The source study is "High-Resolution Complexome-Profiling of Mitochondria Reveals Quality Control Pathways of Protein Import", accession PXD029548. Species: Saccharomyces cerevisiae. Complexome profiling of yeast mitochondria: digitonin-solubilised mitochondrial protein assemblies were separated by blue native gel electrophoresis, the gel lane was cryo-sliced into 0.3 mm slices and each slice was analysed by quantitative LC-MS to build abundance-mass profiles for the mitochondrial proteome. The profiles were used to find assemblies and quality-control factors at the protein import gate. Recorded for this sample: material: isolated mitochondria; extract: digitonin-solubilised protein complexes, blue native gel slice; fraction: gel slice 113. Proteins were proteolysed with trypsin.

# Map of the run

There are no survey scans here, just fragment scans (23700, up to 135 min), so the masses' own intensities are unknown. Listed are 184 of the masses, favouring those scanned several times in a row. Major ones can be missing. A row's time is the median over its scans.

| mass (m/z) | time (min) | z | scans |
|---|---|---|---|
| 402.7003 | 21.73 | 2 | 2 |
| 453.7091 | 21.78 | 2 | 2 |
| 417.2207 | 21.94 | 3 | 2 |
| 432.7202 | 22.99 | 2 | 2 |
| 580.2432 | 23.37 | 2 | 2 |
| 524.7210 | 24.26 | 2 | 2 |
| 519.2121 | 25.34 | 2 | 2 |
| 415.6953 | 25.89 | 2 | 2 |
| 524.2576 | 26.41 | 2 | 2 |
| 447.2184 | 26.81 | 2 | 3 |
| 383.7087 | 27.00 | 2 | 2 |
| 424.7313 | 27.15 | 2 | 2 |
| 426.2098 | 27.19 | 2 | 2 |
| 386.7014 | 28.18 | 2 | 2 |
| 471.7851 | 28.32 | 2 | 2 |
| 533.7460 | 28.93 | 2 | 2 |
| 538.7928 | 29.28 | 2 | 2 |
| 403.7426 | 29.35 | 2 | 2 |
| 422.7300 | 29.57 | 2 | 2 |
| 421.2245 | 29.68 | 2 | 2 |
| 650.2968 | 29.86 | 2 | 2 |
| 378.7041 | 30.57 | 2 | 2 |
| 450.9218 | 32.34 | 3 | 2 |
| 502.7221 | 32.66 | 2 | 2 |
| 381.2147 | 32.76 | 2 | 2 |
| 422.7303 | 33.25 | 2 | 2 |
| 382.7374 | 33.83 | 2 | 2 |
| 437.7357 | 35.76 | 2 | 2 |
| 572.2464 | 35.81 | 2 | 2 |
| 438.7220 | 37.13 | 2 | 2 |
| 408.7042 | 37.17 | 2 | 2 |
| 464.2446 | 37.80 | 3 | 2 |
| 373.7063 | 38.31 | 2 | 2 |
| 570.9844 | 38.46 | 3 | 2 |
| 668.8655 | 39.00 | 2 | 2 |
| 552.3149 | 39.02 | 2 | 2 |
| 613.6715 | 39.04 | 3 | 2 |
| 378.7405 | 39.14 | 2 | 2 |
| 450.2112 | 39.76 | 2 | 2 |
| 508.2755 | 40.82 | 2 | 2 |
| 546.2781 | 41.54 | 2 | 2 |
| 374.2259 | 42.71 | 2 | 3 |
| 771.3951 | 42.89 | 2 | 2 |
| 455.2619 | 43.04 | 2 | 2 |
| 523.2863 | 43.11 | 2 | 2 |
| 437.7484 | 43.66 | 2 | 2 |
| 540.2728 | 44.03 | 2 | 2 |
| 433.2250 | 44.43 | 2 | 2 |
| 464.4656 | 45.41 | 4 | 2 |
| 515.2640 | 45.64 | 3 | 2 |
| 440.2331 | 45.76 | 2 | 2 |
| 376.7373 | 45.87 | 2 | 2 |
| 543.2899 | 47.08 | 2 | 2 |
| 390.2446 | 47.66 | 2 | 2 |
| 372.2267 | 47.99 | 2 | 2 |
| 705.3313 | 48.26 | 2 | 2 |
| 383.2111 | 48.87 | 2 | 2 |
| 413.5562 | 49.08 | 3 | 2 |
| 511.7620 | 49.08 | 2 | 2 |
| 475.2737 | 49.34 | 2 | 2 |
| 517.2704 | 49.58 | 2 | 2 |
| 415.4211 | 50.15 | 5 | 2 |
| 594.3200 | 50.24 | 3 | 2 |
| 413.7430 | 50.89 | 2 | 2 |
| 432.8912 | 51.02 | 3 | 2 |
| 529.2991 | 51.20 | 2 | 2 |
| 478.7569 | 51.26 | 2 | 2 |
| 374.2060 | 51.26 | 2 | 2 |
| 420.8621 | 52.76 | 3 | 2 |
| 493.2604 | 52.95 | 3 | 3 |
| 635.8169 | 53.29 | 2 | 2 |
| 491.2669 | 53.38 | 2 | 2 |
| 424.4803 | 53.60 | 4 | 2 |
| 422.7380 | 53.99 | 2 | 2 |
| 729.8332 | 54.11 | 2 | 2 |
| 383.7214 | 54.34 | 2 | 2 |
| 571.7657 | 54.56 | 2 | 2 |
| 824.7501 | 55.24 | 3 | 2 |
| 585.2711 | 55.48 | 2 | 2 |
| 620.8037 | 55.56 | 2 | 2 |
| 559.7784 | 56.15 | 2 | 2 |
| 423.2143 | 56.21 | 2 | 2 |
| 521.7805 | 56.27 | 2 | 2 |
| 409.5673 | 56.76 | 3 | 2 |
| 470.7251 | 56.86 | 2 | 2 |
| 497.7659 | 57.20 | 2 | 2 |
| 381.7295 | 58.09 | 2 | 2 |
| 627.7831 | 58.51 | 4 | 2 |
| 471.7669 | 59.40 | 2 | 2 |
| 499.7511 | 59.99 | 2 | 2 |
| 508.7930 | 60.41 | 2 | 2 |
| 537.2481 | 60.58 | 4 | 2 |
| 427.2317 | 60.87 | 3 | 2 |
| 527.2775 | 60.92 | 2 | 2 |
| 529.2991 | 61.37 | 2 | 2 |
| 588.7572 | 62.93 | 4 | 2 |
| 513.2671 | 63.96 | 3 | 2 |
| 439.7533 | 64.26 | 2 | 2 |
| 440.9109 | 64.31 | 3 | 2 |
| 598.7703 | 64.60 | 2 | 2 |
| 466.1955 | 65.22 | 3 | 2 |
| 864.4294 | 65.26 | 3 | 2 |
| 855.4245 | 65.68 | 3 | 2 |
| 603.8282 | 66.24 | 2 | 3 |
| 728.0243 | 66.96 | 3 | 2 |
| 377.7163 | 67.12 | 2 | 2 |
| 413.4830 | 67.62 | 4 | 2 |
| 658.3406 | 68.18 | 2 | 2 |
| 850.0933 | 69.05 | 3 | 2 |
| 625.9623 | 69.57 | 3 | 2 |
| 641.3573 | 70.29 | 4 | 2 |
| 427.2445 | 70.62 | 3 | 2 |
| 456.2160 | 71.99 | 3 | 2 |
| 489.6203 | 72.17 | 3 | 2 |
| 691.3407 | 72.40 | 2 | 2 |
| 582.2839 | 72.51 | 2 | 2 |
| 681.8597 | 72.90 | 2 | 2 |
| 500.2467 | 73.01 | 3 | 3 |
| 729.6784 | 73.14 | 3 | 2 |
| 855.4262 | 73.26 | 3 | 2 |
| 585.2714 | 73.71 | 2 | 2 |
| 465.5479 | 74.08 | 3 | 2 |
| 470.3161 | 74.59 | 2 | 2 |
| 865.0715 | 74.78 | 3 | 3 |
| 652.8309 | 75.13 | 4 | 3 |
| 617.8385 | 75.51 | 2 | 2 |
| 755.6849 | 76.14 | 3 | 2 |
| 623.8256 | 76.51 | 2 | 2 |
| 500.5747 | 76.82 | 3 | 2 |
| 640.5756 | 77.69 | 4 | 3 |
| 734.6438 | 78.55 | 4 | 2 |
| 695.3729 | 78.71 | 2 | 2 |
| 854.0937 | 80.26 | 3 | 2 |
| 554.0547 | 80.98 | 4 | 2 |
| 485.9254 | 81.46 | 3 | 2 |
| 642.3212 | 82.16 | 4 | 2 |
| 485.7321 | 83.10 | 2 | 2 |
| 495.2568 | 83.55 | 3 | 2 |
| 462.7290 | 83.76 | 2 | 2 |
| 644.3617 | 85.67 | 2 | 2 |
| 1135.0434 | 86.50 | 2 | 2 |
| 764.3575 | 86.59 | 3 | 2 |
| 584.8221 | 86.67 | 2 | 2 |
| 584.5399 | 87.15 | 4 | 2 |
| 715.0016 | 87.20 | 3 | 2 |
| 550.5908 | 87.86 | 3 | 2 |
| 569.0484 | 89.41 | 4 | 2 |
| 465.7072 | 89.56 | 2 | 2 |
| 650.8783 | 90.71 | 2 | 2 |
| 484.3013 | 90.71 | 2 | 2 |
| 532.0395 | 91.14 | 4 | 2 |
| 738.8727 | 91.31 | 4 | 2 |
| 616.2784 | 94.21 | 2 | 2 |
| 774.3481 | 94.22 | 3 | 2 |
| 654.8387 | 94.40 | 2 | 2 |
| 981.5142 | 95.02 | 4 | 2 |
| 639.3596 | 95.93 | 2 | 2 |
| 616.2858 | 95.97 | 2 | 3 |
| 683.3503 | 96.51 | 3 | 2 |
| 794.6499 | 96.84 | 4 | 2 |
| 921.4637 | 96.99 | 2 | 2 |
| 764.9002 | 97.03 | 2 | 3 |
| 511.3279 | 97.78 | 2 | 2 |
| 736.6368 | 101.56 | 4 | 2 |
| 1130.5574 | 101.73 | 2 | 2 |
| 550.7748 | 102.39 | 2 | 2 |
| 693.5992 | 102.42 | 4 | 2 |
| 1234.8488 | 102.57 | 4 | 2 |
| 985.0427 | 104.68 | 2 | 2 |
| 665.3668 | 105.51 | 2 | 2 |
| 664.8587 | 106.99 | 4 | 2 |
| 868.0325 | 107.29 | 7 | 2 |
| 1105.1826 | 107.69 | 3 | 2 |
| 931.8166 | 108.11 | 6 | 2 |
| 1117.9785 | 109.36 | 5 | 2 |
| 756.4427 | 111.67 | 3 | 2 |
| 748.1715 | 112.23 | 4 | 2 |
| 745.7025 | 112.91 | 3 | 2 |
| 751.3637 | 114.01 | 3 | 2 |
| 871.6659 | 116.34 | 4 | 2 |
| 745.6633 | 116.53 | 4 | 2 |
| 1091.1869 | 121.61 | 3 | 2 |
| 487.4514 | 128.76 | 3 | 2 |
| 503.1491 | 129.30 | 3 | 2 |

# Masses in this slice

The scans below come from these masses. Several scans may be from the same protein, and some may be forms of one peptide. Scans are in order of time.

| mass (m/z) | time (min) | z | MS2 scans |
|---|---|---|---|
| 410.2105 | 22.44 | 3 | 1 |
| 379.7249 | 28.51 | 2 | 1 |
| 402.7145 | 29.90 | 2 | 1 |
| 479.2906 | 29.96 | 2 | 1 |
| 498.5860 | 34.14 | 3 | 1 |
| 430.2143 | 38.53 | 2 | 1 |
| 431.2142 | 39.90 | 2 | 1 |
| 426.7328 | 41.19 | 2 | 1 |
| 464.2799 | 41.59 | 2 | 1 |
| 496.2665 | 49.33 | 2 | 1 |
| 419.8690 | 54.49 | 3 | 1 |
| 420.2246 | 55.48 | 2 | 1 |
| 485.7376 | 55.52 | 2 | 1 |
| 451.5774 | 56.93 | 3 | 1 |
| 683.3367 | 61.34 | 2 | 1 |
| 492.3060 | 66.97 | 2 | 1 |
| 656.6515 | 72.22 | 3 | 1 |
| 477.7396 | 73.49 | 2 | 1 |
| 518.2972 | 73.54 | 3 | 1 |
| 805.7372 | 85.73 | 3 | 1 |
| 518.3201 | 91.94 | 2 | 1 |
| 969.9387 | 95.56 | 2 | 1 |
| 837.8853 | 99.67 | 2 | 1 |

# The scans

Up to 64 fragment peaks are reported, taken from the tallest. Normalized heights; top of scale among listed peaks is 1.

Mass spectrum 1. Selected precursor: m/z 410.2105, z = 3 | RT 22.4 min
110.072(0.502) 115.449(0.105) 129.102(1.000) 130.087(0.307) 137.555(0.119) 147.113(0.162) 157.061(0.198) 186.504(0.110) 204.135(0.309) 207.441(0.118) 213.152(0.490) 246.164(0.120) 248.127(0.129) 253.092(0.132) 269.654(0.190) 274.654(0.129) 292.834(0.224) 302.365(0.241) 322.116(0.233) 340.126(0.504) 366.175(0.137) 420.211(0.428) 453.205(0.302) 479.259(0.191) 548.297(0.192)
Explained peaks: y(1) 147.113, y(2) 204.135, y(4) 420.211, y(5) 548.297, y(5)++ 274.654, b(3) 340.126, b(4) 453.205, y(1)-H2O 129.102, y(1)-NH3 130.087, b(3)-H2O 322.116, int DH 253.092, int DHI 366.175, int DHII 479.259, Imm-H 110.072
Best match: SDHIIDKSEGK
Reliability: 0.99
Other contenders: -
From: Autophagy-related protein 39 (ATG39, Q06159)

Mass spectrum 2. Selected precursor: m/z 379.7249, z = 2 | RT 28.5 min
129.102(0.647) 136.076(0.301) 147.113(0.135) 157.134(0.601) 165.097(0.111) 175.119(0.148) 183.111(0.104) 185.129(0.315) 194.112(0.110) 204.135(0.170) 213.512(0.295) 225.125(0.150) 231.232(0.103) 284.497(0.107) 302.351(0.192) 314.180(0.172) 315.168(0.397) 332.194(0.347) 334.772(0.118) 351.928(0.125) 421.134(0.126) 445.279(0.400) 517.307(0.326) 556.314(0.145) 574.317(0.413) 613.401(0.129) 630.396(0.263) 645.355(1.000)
Explained peaks: y(1) 147.113, y(2) 204.135, y(3) 332.194, y(4) 445.279, y(5) 574.317, y(6) 645.355, b(2) 185.129, y(1)-H2O 129.102, y(3)-NH3 315.168, y(5)-H2O 556.314, y(6)-H2O++ 314.180, a(2) 157.134
Best match: IAEIQGK
Reliability: 0.99
Other contenders: -
From: Flavoprotein-like protein YCP4 (YCP4, P25349)

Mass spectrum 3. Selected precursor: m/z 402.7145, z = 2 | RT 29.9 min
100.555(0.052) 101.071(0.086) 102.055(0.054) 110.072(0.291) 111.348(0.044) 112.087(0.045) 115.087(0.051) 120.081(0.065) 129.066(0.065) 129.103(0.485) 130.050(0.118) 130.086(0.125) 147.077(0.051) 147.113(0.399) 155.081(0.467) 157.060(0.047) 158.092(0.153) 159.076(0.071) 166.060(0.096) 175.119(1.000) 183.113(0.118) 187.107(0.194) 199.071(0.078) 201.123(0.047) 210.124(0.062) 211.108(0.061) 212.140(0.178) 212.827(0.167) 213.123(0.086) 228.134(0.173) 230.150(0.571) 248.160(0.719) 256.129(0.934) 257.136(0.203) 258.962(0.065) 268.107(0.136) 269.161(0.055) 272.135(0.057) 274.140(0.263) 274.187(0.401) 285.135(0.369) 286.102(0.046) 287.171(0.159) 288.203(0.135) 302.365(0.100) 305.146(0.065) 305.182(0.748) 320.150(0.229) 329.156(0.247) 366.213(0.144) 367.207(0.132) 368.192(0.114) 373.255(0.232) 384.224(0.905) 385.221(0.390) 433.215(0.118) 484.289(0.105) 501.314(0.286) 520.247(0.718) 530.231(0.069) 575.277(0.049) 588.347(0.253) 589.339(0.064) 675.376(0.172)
Explained peaks: y(1) 175.119, y(2) 274.187, y(3) 373.255, y(4) 501.314, y(5) 588.347, y(6) 675.376, b(1) 130.050, y(1)-NH3 158.092, y(4)-NH3 484.289, b(2)-H2O 199.071, b(3)-H2O 286.102, a(1) 102.055, Imm-Q 101.071, Imm-R-NH3 112.087
Best match: [Acetyl]-SSSQVVR
Reliability: 0.99
Other contenders: -
From: Cytochrome B pre-mRNA-processing protein 6 (CBP6, P07253)

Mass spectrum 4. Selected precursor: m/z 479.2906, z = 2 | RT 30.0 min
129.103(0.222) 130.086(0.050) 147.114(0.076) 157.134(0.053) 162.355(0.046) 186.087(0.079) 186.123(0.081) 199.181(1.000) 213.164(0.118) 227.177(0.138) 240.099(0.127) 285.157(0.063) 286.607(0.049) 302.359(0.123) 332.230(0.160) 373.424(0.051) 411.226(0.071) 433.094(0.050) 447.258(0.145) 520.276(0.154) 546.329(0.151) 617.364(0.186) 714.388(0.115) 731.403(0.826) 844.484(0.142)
Explained peaks: y(1) 147.114, y(3) 332.230, y(4) 447.258, y(5) 546.329, y(6) 617.364, y(7) 731.403, y(8) 844.484, b(2) 227.177, y(1)-H2O 129.103, y(1)-NH3 130.086, y(7)-NH3 714.388, a(2) 199.181, int NA 186.087, int GK 186.123, int NAV 285.157
Best match: LINAVDGKK
Reliability: 0.99
Other contenders: -
From: Cytochrome B pre-mRNA-processing protein 6 (CBP6, P07253)

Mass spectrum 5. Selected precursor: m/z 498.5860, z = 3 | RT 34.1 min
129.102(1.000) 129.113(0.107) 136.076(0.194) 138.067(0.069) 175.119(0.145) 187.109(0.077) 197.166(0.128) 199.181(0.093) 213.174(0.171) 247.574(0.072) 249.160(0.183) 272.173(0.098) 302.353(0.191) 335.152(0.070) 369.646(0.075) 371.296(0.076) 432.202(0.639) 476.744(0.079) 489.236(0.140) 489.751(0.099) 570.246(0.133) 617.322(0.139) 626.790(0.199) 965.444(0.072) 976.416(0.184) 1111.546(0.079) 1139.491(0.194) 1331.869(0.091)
Explained peaks: y(1) 175.119, y(2) 335.152, y(3) 432.202, y(5) 617.322, y(8) 976.416, y(9) 1139.491, y(9)++ 570.246, y(10)++ 626.790, Imm-R 129.113, Imm-Y 136.076
Best match: KIIYDEDGKPC[Carbamidomethyl]R
Reliability: 0.99
Other contenders: -
From: Mitochondrial FAD-linked sulfhydryl oxidase ERV1 (ERV1, P27882)

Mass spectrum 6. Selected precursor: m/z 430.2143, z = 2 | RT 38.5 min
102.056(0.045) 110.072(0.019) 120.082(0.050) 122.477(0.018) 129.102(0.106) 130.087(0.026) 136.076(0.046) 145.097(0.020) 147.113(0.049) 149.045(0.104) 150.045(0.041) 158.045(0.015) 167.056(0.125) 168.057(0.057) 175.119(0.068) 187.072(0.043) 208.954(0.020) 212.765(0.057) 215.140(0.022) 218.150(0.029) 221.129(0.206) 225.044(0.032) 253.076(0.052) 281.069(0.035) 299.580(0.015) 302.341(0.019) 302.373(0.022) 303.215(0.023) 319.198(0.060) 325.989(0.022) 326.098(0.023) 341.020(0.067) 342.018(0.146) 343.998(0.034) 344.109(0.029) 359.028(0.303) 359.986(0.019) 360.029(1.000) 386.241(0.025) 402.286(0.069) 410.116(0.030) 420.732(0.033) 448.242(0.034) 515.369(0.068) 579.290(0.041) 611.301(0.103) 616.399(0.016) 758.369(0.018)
Explained peaks: y(1) 147.113, y(2) 218.150, y(3) 319.198, y(4) 448.242, y(5) 611.301, y(6) 758.369, y(1)-H2O 129.102, y(1)-NH3 130.087, a(2) 221.129, Imm-E 102.056, Imm-F 120.082, Imm-Y 136.076
Best match: TFYETAK
Reliability: 0.99
Other contenders: -
From: Flavoprotein-like protein YCP4 (YCP4, P25349)

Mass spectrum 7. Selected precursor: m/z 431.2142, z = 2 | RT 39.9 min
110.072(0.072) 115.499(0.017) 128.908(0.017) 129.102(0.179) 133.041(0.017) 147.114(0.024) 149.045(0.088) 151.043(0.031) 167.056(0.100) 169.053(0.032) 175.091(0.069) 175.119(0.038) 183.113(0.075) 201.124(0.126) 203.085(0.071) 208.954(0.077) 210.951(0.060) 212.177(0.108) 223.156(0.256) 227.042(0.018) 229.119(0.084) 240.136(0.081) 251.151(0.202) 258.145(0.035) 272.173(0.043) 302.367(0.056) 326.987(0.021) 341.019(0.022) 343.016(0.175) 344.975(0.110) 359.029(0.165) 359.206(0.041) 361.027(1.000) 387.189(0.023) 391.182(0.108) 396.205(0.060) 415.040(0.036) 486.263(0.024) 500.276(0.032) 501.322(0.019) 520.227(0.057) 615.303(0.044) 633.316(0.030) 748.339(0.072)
Explained peaks: y(1) 147.114, y(3) 391.182, y(4) 520.227, y(5) 633.316, y(6) 748.339, b(2) 229.119, y(1)-H2O 129.102, y(2)-H2O 258.145, y(5)-H2O 615.303, a(2) 201.124
Best match: IDLEDEK
Reliability: 0.90
Other contenders: -
From: Rho-GTPase-activating protein LRG1 (LRG1, P35688)

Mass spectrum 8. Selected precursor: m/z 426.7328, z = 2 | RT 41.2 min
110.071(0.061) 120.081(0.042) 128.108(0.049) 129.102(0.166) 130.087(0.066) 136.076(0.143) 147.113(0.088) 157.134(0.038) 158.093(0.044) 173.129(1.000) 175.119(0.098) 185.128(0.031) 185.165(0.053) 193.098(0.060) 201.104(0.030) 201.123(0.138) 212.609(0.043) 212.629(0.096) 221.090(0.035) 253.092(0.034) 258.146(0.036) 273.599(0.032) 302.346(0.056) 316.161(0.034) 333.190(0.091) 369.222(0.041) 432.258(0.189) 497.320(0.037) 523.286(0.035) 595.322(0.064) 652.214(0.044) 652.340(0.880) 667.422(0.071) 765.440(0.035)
Explained peaks: y(1) 175.119, y(3) 333.190, y(4) 432.258, y(5) 595.322, y(6) 652.340, b(2) 201.123, b(3) 258.146, y(1)-NH3 158.093, y(3)-NH3 316.161, a(2) 173.129, Imm-Y 136.076
Best match: SLGYVASR
Reliability: 0.99
Other contenders: -
From: ER-derived vesicles protein ERV41 (ERV41, Q04651)

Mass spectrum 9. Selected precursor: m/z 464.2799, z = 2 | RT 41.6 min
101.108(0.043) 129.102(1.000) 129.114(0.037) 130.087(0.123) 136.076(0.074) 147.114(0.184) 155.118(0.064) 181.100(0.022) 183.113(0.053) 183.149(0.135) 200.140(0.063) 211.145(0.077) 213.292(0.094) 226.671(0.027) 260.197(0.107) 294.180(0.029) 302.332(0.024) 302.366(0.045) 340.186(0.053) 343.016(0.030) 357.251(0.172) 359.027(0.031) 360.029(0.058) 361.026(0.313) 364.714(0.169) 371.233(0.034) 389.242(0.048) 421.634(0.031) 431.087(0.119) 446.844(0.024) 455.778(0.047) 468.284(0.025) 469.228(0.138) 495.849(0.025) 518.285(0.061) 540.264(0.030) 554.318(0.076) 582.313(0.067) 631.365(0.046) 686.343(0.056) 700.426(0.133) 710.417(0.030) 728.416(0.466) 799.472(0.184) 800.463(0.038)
Explained peaks: y(1) 147.114, y(2) 260.197, y(3) 389.242, y(4) 518.285, y(5) 631.365, y(6) 728.416, y(6)++ 364.714, y(7) 799.472, b(2) 200.140, y(1)-H2O 129.102, y(1)-NH3 130.087, y(3)-H2O 371.233, y(6)-H2O 710.417, b(2)-NH3 183.113, a(1) 101.108, int PLE 340.186, int PLEE 469.228, int PLEEL 582.313
Best match: KAPLEELK
Reliability: 0.99
Other contenders: -
From: ER-derived vesicles protein ERV41 (ERV41, Q04651)

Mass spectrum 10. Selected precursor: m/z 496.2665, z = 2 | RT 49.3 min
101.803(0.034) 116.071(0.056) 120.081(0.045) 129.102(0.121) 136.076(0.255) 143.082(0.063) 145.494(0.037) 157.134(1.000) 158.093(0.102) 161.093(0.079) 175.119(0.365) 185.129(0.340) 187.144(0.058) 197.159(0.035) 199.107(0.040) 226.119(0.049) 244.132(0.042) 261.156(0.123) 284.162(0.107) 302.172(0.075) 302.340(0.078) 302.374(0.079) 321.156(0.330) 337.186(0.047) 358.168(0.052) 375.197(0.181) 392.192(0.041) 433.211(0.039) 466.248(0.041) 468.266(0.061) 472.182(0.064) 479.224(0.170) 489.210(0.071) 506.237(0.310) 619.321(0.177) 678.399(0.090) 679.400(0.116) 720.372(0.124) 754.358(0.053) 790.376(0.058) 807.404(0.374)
Explained peaks: y(2) 261.156, y(3) 375.197, y(4) 506.237, y(5) 619.321, y(6) 720.372, y(7) 807.404, b(2) 185.129, y(1)-H2O 129.102, y(2)-NH3 244.132, y(3)-NH3 358.168, y(4)-NH3 489.210, y(7)-NH3 790.376, a(2) 157.134, int LST-H2O 284.162, int LST 302.172, int STIM 433.211
Best match: ALSTIMNNK
Reliability: 0.99
Other contenders: -
From: Cytochrome B pre-mRNA-processing protein 6 (CBP6, P07253)

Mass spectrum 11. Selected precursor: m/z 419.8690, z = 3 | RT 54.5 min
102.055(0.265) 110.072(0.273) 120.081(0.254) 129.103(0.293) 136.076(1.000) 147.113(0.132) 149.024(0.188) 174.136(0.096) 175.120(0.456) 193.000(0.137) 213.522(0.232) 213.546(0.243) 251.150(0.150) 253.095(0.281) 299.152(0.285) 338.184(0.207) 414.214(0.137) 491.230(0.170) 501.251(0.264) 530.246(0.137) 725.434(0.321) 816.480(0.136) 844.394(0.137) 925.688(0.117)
Explained peaks: y(1) 175.120, y(2) 338.184, y(3) 501.251, y(6) 844.394, y(7)++ 491.230, b(3) 414.214, int LH 251.150, int HD 253.095, Imm-E 102.055, Imm-H 110.072, Imm-Y 136.076
Best match: YLHDVEYYR
Reliability: 0.99
Other contenders: -
From: Intron-encoded RNA maturase bI4 (BI4, P03879)

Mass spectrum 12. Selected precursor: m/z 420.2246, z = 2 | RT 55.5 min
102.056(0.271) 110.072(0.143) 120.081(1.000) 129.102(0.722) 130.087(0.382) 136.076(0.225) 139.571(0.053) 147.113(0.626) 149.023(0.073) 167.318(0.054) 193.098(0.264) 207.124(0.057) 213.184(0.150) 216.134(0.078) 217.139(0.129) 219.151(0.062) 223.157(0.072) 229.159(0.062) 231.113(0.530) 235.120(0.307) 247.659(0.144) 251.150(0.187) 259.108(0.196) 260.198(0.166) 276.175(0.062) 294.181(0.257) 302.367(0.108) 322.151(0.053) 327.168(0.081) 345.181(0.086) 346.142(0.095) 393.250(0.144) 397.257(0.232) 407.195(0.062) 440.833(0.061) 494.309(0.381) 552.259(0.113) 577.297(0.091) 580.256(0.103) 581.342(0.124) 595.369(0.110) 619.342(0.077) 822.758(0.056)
Explained peaks: y(1) 147.113, y(2) 260.198, y(3) 397.257, y(4) 494.309, y(4)++ 247.659, y(5) 581.342, b(2) 259.108, b(3) 346.142, b(5) 580.256, y(1)-H2O 129.102, y(1)-NH3 130.087, a(2) 231.113, a(5) 552.259, int PH-CO 207.124, int HI-CO 223.157, int PH 235.120, int HI 251.150, int SPH 322.151, Imm-H 110.072, Imm-F 120.081
Best match: [Gln->pyro-Glu]-QFSPHIK
Reliability: 0.99
Other contenders: -
From: Autophagy-related protein 39 (ATG39, Q06159)

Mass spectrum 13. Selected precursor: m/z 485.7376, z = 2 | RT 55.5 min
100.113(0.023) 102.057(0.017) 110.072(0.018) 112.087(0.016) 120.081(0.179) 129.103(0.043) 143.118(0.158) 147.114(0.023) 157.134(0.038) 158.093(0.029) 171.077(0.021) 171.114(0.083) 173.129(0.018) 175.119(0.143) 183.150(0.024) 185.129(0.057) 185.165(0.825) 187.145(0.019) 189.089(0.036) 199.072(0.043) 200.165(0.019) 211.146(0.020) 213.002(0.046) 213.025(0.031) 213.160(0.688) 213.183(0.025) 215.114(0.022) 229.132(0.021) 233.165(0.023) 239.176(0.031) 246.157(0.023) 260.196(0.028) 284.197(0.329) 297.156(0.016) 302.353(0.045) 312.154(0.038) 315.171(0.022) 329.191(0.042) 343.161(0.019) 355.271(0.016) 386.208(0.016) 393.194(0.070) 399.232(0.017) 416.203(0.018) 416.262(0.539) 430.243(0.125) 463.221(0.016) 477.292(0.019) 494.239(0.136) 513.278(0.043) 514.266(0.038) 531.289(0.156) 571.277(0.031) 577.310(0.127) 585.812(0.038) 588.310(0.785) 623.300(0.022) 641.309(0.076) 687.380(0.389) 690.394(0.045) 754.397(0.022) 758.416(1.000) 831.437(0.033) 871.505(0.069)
Explained peaks: y(1) 175.119, y(3) 393.194, y(4) 494.239, y(5) 641.309, y(6) 754.397, y(1)-NH3 158.093, y(3)-CH4SO 329.191, y(4)-CH4SO 430.243, y(5)-CH4SO 577.310, y(5)-H2O 623.300, y(6)-CH4SO 690.394, b(2)-H2O 199.072, b(3)-H2O 312.154, a(1) 102.057, a(2) 189.089, Imm-R-NH3 112.087, Imm-F 120.081
Best match: ESLFTAM[Oxidation]R
Reliability: 0.90
Other contenders: -
From: Cytochrome B pre-mRNA-processing protein 6 (CBP6, P07253)

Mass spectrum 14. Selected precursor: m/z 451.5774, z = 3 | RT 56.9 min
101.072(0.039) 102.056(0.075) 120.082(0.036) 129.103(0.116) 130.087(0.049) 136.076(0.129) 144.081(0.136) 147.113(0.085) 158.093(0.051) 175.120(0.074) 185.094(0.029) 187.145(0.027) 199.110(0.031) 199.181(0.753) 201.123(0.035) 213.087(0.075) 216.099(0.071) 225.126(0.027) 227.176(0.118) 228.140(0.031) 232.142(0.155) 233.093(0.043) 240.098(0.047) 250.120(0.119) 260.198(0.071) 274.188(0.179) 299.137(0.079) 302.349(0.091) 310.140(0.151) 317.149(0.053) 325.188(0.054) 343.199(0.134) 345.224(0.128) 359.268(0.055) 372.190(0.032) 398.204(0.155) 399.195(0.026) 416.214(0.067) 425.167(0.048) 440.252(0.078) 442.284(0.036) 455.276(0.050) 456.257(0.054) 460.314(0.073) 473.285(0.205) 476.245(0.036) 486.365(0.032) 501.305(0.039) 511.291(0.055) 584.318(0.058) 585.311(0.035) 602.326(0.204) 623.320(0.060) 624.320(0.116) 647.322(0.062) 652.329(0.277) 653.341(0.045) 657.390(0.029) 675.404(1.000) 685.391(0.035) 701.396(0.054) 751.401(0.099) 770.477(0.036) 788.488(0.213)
Explained peaks: y(1) 175.120, y(2) 232.142, y(3) 345.224, y(4) 473.285, y(5) 602.326, y(6) 701.396, b(3) 343.199, b(4) 440.252, b(6) 652.329, b(7) 751.401, y(1)-NH3 158.093, y(4)-H2O 455.276, y(4)-NH3 456.257, y(5)-H2O 584.318, b(3)-H2O 325.188, int DPP 310.140, int DPPD 425.167, Imm-Q 101.072, Imm-E 102.056
Best match: KVDPPDVEQLGR
Reliability: 0.99
Other contenders: -
From: Mitochondrial FAD-linked sulfhydryl oxidase ERV1 (ERV1, P27882)

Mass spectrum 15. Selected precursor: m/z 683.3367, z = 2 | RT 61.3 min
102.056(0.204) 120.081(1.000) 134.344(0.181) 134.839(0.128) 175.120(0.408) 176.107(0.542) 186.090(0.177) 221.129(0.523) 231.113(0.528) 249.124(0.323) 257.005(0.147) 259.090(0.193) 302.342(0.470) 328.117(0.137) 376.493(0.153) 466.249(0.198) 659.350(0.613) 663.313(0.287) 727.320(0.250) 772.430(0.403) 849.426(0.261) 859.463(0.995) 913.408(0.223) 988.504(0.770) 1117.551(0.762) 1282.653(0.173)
Explained peaks: y(1) 175.120, y(5) 659.350, y(6) 772.430, y(7) 859.463, y(8) 988.504, y(9) 1117.551, b(2) 249.124, b(2)-H2O 231.113, a(2) 221.129, Imm-E 102.056, Imm-F 120.081
Best match: FTEESINEQIR
Reliability: 0.99
Other contenders: -
From: Cytochrome B pre-mRNA-processing protein 6 (CBP6, P07253)

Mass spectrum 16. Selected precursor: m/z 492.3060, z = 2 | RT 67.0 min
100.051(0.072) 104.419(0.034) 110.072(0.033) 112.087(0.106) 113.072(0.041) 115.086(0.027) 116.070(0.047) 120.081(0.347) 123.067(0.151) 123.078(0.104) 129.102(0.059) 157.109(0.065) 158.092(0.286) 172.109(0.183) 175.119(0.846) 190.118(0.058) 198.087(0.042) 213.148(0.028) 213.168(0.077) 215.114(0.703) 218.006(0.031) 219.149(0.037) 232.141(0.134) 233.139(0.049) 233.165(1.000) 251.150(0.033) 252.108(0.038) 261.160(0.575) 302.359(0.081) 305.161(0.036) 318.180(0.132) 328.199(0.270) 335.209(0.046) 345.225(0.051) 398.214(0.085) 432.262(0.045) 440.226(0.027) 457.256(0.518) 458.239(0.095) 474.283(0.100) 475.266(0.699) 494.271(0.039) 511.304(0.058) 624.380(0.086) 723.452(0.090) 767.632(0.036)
Explained peaks: y(3) 398.214, y(4) 511.304, y(5) 624.380, b(2) 261.160, b(6) 723.452, y(1)-H2O 129.102, y(4)-NH3 494.271, a(2) 233.165, Imm-H 110.072, Imm-F 120.081
Best match: LFVLLHNK
Reliability: 0.99
Other contenders: -
From: Autophagy-related protein 39 (ATG39, Q06159)

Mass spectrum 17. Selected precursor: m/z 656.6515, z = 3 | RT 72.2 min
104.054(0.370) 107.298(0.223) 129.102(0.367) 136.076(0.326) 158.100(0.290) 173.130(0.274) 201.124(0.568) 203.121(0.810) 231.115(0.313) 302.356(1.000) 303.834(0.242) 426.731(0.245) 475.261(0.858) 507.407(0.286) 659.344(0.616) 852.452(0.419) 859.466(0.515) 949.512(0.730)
Explained peaks: y(5) 659.344, y(7) 859.466, b(2) 231.115, a(2) 203.121, Imm-M 104.054
Best match: MVDEKFTEESINEQIR
Reliability: 0.60
Other contenders: -
From: Cytochrome B pre-mRNA-processing protein 6 (CBP6, P07253), if the peptide is right

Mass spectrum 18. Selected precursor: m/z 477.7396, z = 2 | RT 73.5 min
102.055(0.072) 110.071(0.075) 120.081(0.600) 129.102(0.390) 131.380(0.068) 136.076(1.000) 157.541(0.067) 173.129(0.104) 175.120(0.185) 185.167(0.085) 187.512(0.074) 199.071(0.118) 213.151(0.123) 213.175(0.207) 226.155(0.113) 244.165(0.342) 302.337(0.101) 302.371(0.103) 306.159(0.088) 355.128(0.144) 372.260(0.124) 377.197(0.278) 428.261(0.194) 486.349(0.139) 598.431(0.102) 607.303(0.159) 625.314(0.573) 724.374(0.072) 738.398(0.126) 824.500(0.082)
Compared with scan 13, this peptide measures about 16.00 Da lighter. Shared peaks include scan 13's y(1). Moved by the same mass: scan 13's y(3) to 377.197, y(5) to 625.314, y(6) to 738.398.
Explained peaks: y(1) 175.120, y(2) 306.159, y(3) 377.197, y(5) 625.314, y(6) 738.398, y(5)-H2O 607.303, b(2)-H2O 199.071, a(1) 102.055, Imm-F 120.081
Best match: ESLFTAMR
Reliability: 0.99
Other contenders: -
From: Cytochrome B pre-mRNA-processing protein 6 (CBP6, P07253)

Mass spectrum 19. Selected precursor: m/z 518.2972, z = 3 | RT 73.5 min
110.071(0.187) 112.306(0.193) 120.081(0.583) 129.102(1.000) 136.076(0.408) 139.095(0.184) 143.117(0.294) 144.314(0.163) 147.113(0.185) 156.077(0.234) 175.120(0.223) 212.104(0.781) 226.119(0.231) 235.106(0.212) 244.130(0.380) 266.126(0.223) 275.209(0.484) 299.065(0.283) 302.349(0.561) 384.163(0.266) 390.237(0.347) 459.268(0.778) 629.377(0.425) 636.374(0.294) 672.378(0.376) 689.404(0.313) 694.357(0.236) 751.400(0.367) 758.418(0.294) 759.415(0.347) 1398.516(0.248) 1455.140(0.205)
Explained peaks: y(1) 147.113, y(2) 275.209, y(3) 390.237, y(5) 636.374, y(6) 751.400, b(6) 689.404, y(1)-H2O 129.102, b(6)-NH3 672.378, Imm-F 120.081, Imm-Y 136.076
Best match: KLLYGNIDFVDKK
Reliability: 0.99
Other contenders: -
From: Autophagy-related protein 39 (ATG39, Q06159)
Probable co-eluting peptide: HQVDTIVEGIGLNR (3+), giving y(1) 175.120, b(2) 266.126, y(4) 459.268, y(6) 629.377, b(6) 694.357, y(7) 758.418

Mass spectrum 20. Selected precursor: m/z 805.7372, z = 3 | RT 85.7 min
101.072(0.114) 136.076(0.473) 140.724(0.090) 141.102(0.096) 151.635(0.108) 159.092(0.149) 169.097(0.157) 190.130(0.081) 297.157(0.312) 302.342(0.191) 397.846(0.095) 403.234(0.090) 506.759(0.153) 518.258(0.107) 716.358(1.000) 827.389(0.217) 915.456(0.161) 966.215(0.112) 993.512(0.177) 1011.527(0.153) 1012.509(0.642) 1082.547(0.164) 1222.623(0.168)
Explained peaks: y(3) 403.234, y(4) 518.258, y(6) 716.358, y(8) 915.456, y(9) 1012.509, y(9)++ 506.759, b(9) 1011.527, y(7)-NH3 827.389, b(9)-H2O 993.512, b(12)-H2O 1222.623, int PA-CO 141.102, int PA 169.097, int PAQ 297.157, Imm-Q 101.072, Imm-Y 136.076, Imm-W 159.092
Best match: SSWTLLHSVAASYPAQPTDQQK
Reliability: 0.90
Other contenders: -
From: Mitochondrial FAD-linked sulfhydryl oxidase ERV1 (ERV1, P27882)

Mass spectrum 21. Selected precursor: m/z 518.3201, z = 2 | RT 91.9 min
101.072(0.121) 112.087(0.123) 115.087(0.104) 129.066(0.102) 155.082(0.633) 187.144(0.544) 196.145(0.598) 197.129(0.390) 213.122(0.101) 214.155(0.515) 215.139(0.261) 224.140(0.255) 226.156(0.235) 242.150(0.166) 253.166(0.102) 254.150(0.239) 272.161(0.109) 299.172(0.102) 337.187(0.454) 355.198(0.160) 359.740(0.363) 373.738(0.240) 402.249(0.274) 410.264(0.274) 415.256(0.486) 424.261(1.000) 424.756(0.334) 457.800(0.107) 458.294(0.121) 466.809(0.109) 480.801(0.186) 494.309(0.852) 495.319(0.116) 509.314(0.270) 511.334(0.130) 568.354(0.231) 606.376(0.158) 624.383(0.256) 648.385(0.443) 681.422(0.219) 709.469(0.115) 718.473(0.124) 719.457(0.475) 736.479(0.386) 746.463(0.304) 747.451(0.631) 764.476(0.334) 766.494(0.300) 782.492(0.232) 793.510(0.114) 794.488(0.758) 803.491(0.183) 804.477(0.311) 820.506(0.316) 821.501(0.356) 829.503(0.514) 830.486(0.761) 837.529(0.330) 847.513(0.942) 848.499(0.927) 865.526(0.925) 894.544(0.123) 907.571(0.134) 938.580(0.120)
Explained peaks: none
Best match: unidentified

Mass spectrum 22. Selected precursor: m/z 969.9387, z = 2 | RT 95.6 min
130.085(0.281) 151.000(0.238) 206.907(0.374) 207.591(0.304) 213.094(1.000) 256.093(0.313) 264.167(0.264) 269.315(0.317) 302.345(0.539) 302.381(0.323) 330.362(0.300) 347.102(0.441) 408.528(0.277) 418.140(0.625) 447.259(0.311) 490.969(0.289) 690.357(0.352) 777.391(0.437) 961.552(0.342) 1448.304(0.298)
Explained peaks: none
Best match: unidentified

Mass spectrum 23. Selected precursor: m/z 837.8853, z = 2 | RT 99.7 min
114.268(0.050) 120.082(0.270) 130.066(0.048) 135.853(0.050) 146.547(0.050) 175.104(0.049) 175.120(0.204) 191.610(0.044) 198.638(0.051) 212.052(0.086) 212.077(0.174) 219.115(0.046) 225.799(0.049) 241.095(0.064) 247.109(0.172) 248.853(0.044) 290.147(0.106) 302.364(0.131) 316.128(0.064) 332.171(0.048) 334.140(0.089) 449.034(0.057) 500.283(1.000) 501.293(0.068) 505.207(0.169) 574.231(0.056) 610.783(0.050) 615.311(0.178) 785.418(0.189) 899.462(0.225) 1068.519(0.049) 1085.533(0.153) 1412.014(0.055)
Explained peaks: none
Best match: no peptide assigned

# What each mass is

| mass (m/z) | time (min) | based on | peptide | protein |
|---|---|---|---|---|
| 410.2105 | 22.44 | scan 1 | SDHIIDKSEGK | ATG39 |
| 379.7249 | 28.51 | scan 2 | IAEIQGK | YCP4 |
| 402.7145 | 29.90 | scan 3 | [Acetyl]-SSSQVVR | CBP6 |
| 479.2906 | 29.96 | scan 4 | LINAVDGKK | CBP6 |
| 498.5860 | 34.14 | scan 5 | KIIYDEDGKPC[Carbamidomethyl]R | ERV1 |
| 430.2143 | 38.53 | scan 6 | TFYETAK | YCP4 |
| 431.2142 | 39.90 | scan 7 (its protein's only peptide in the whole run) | IDLEDEK | LRG1 (rests on one peptide) |
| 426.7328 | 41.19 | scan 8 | SLGYVASR | ERV41 |
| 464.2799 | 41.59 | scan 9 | KAPLEELK | ERV41 |
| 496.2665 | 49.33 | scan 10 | ALSTIMNNK | CBP6 |
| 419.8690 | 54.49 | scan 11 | YLHDVEYYR | BI4 |
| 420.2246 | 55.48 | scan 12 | [Gln->pyro-Glu]-QFSPHIK | ATG39 |
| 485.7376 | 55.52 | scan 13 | ESLFTAM[Oxidation]R | CBP6 |
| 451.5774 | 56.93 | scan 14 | KVDPPDVEQLGR | ERV1 |
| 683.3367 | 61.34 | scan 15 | FTEESINEQIR | CBP6 |
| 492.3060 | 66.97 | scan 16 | LFVLLHNK | ATG39 |
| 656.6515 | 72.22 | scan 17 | MVDEKFTEESINEQIR (uncertain) | CBP6, if the peptide is right |
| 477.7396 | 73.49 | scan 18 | ESLFTAMR | CBP6 |
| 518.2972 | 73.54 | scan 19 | KLLYGNIDFVDKK | ATG39 |
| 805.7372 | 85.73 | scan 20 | SSWTLLHSVAASYPAQPTDQQK | ERV1 |
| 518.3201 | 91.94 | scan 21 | not assigned | - |
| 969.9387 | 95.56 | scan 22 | not assigned | - |
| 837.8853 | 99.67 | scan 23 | not assigned | - |

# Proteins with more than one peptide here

- Scans 1, 12, 16 and 19: 4 peptides of Autophagy-related protein 39 (ATG39, Q06159). These scans cover residues 129-139, 188-200, 303-310 and 313-319 of its 398 residues.
- Scans 2 and 6: 2 peptides of Flavoprotein-like protein YCP4 (YCP4, P25349). These scans cover residues 185-198 of its 247 residues.
- Scans 3, 4, 10, 13, 15 and 18: 5 peptides of Cytochrome B pre-mRNA-processing protein 6 (CBP6, P07253). These scans cover residues 2-8, 96-115, 139-147 and 149-156 of its 162 residues. Scan 17 may belong here too.
- Scans 5, 14 and 20: 3 peptides of Mitochondrial FAD-linked sulfhydryl oxidase ERV1 (ERV1, P27882). These scans cover residues 20-31 and 81-114 of its 189 residues.
- Scans 8 and 9: 2 peptides of ER-derived vesicles protein ERV41 (ERV41, Q04651). These scans cover residues 183-198 of its 352 residues.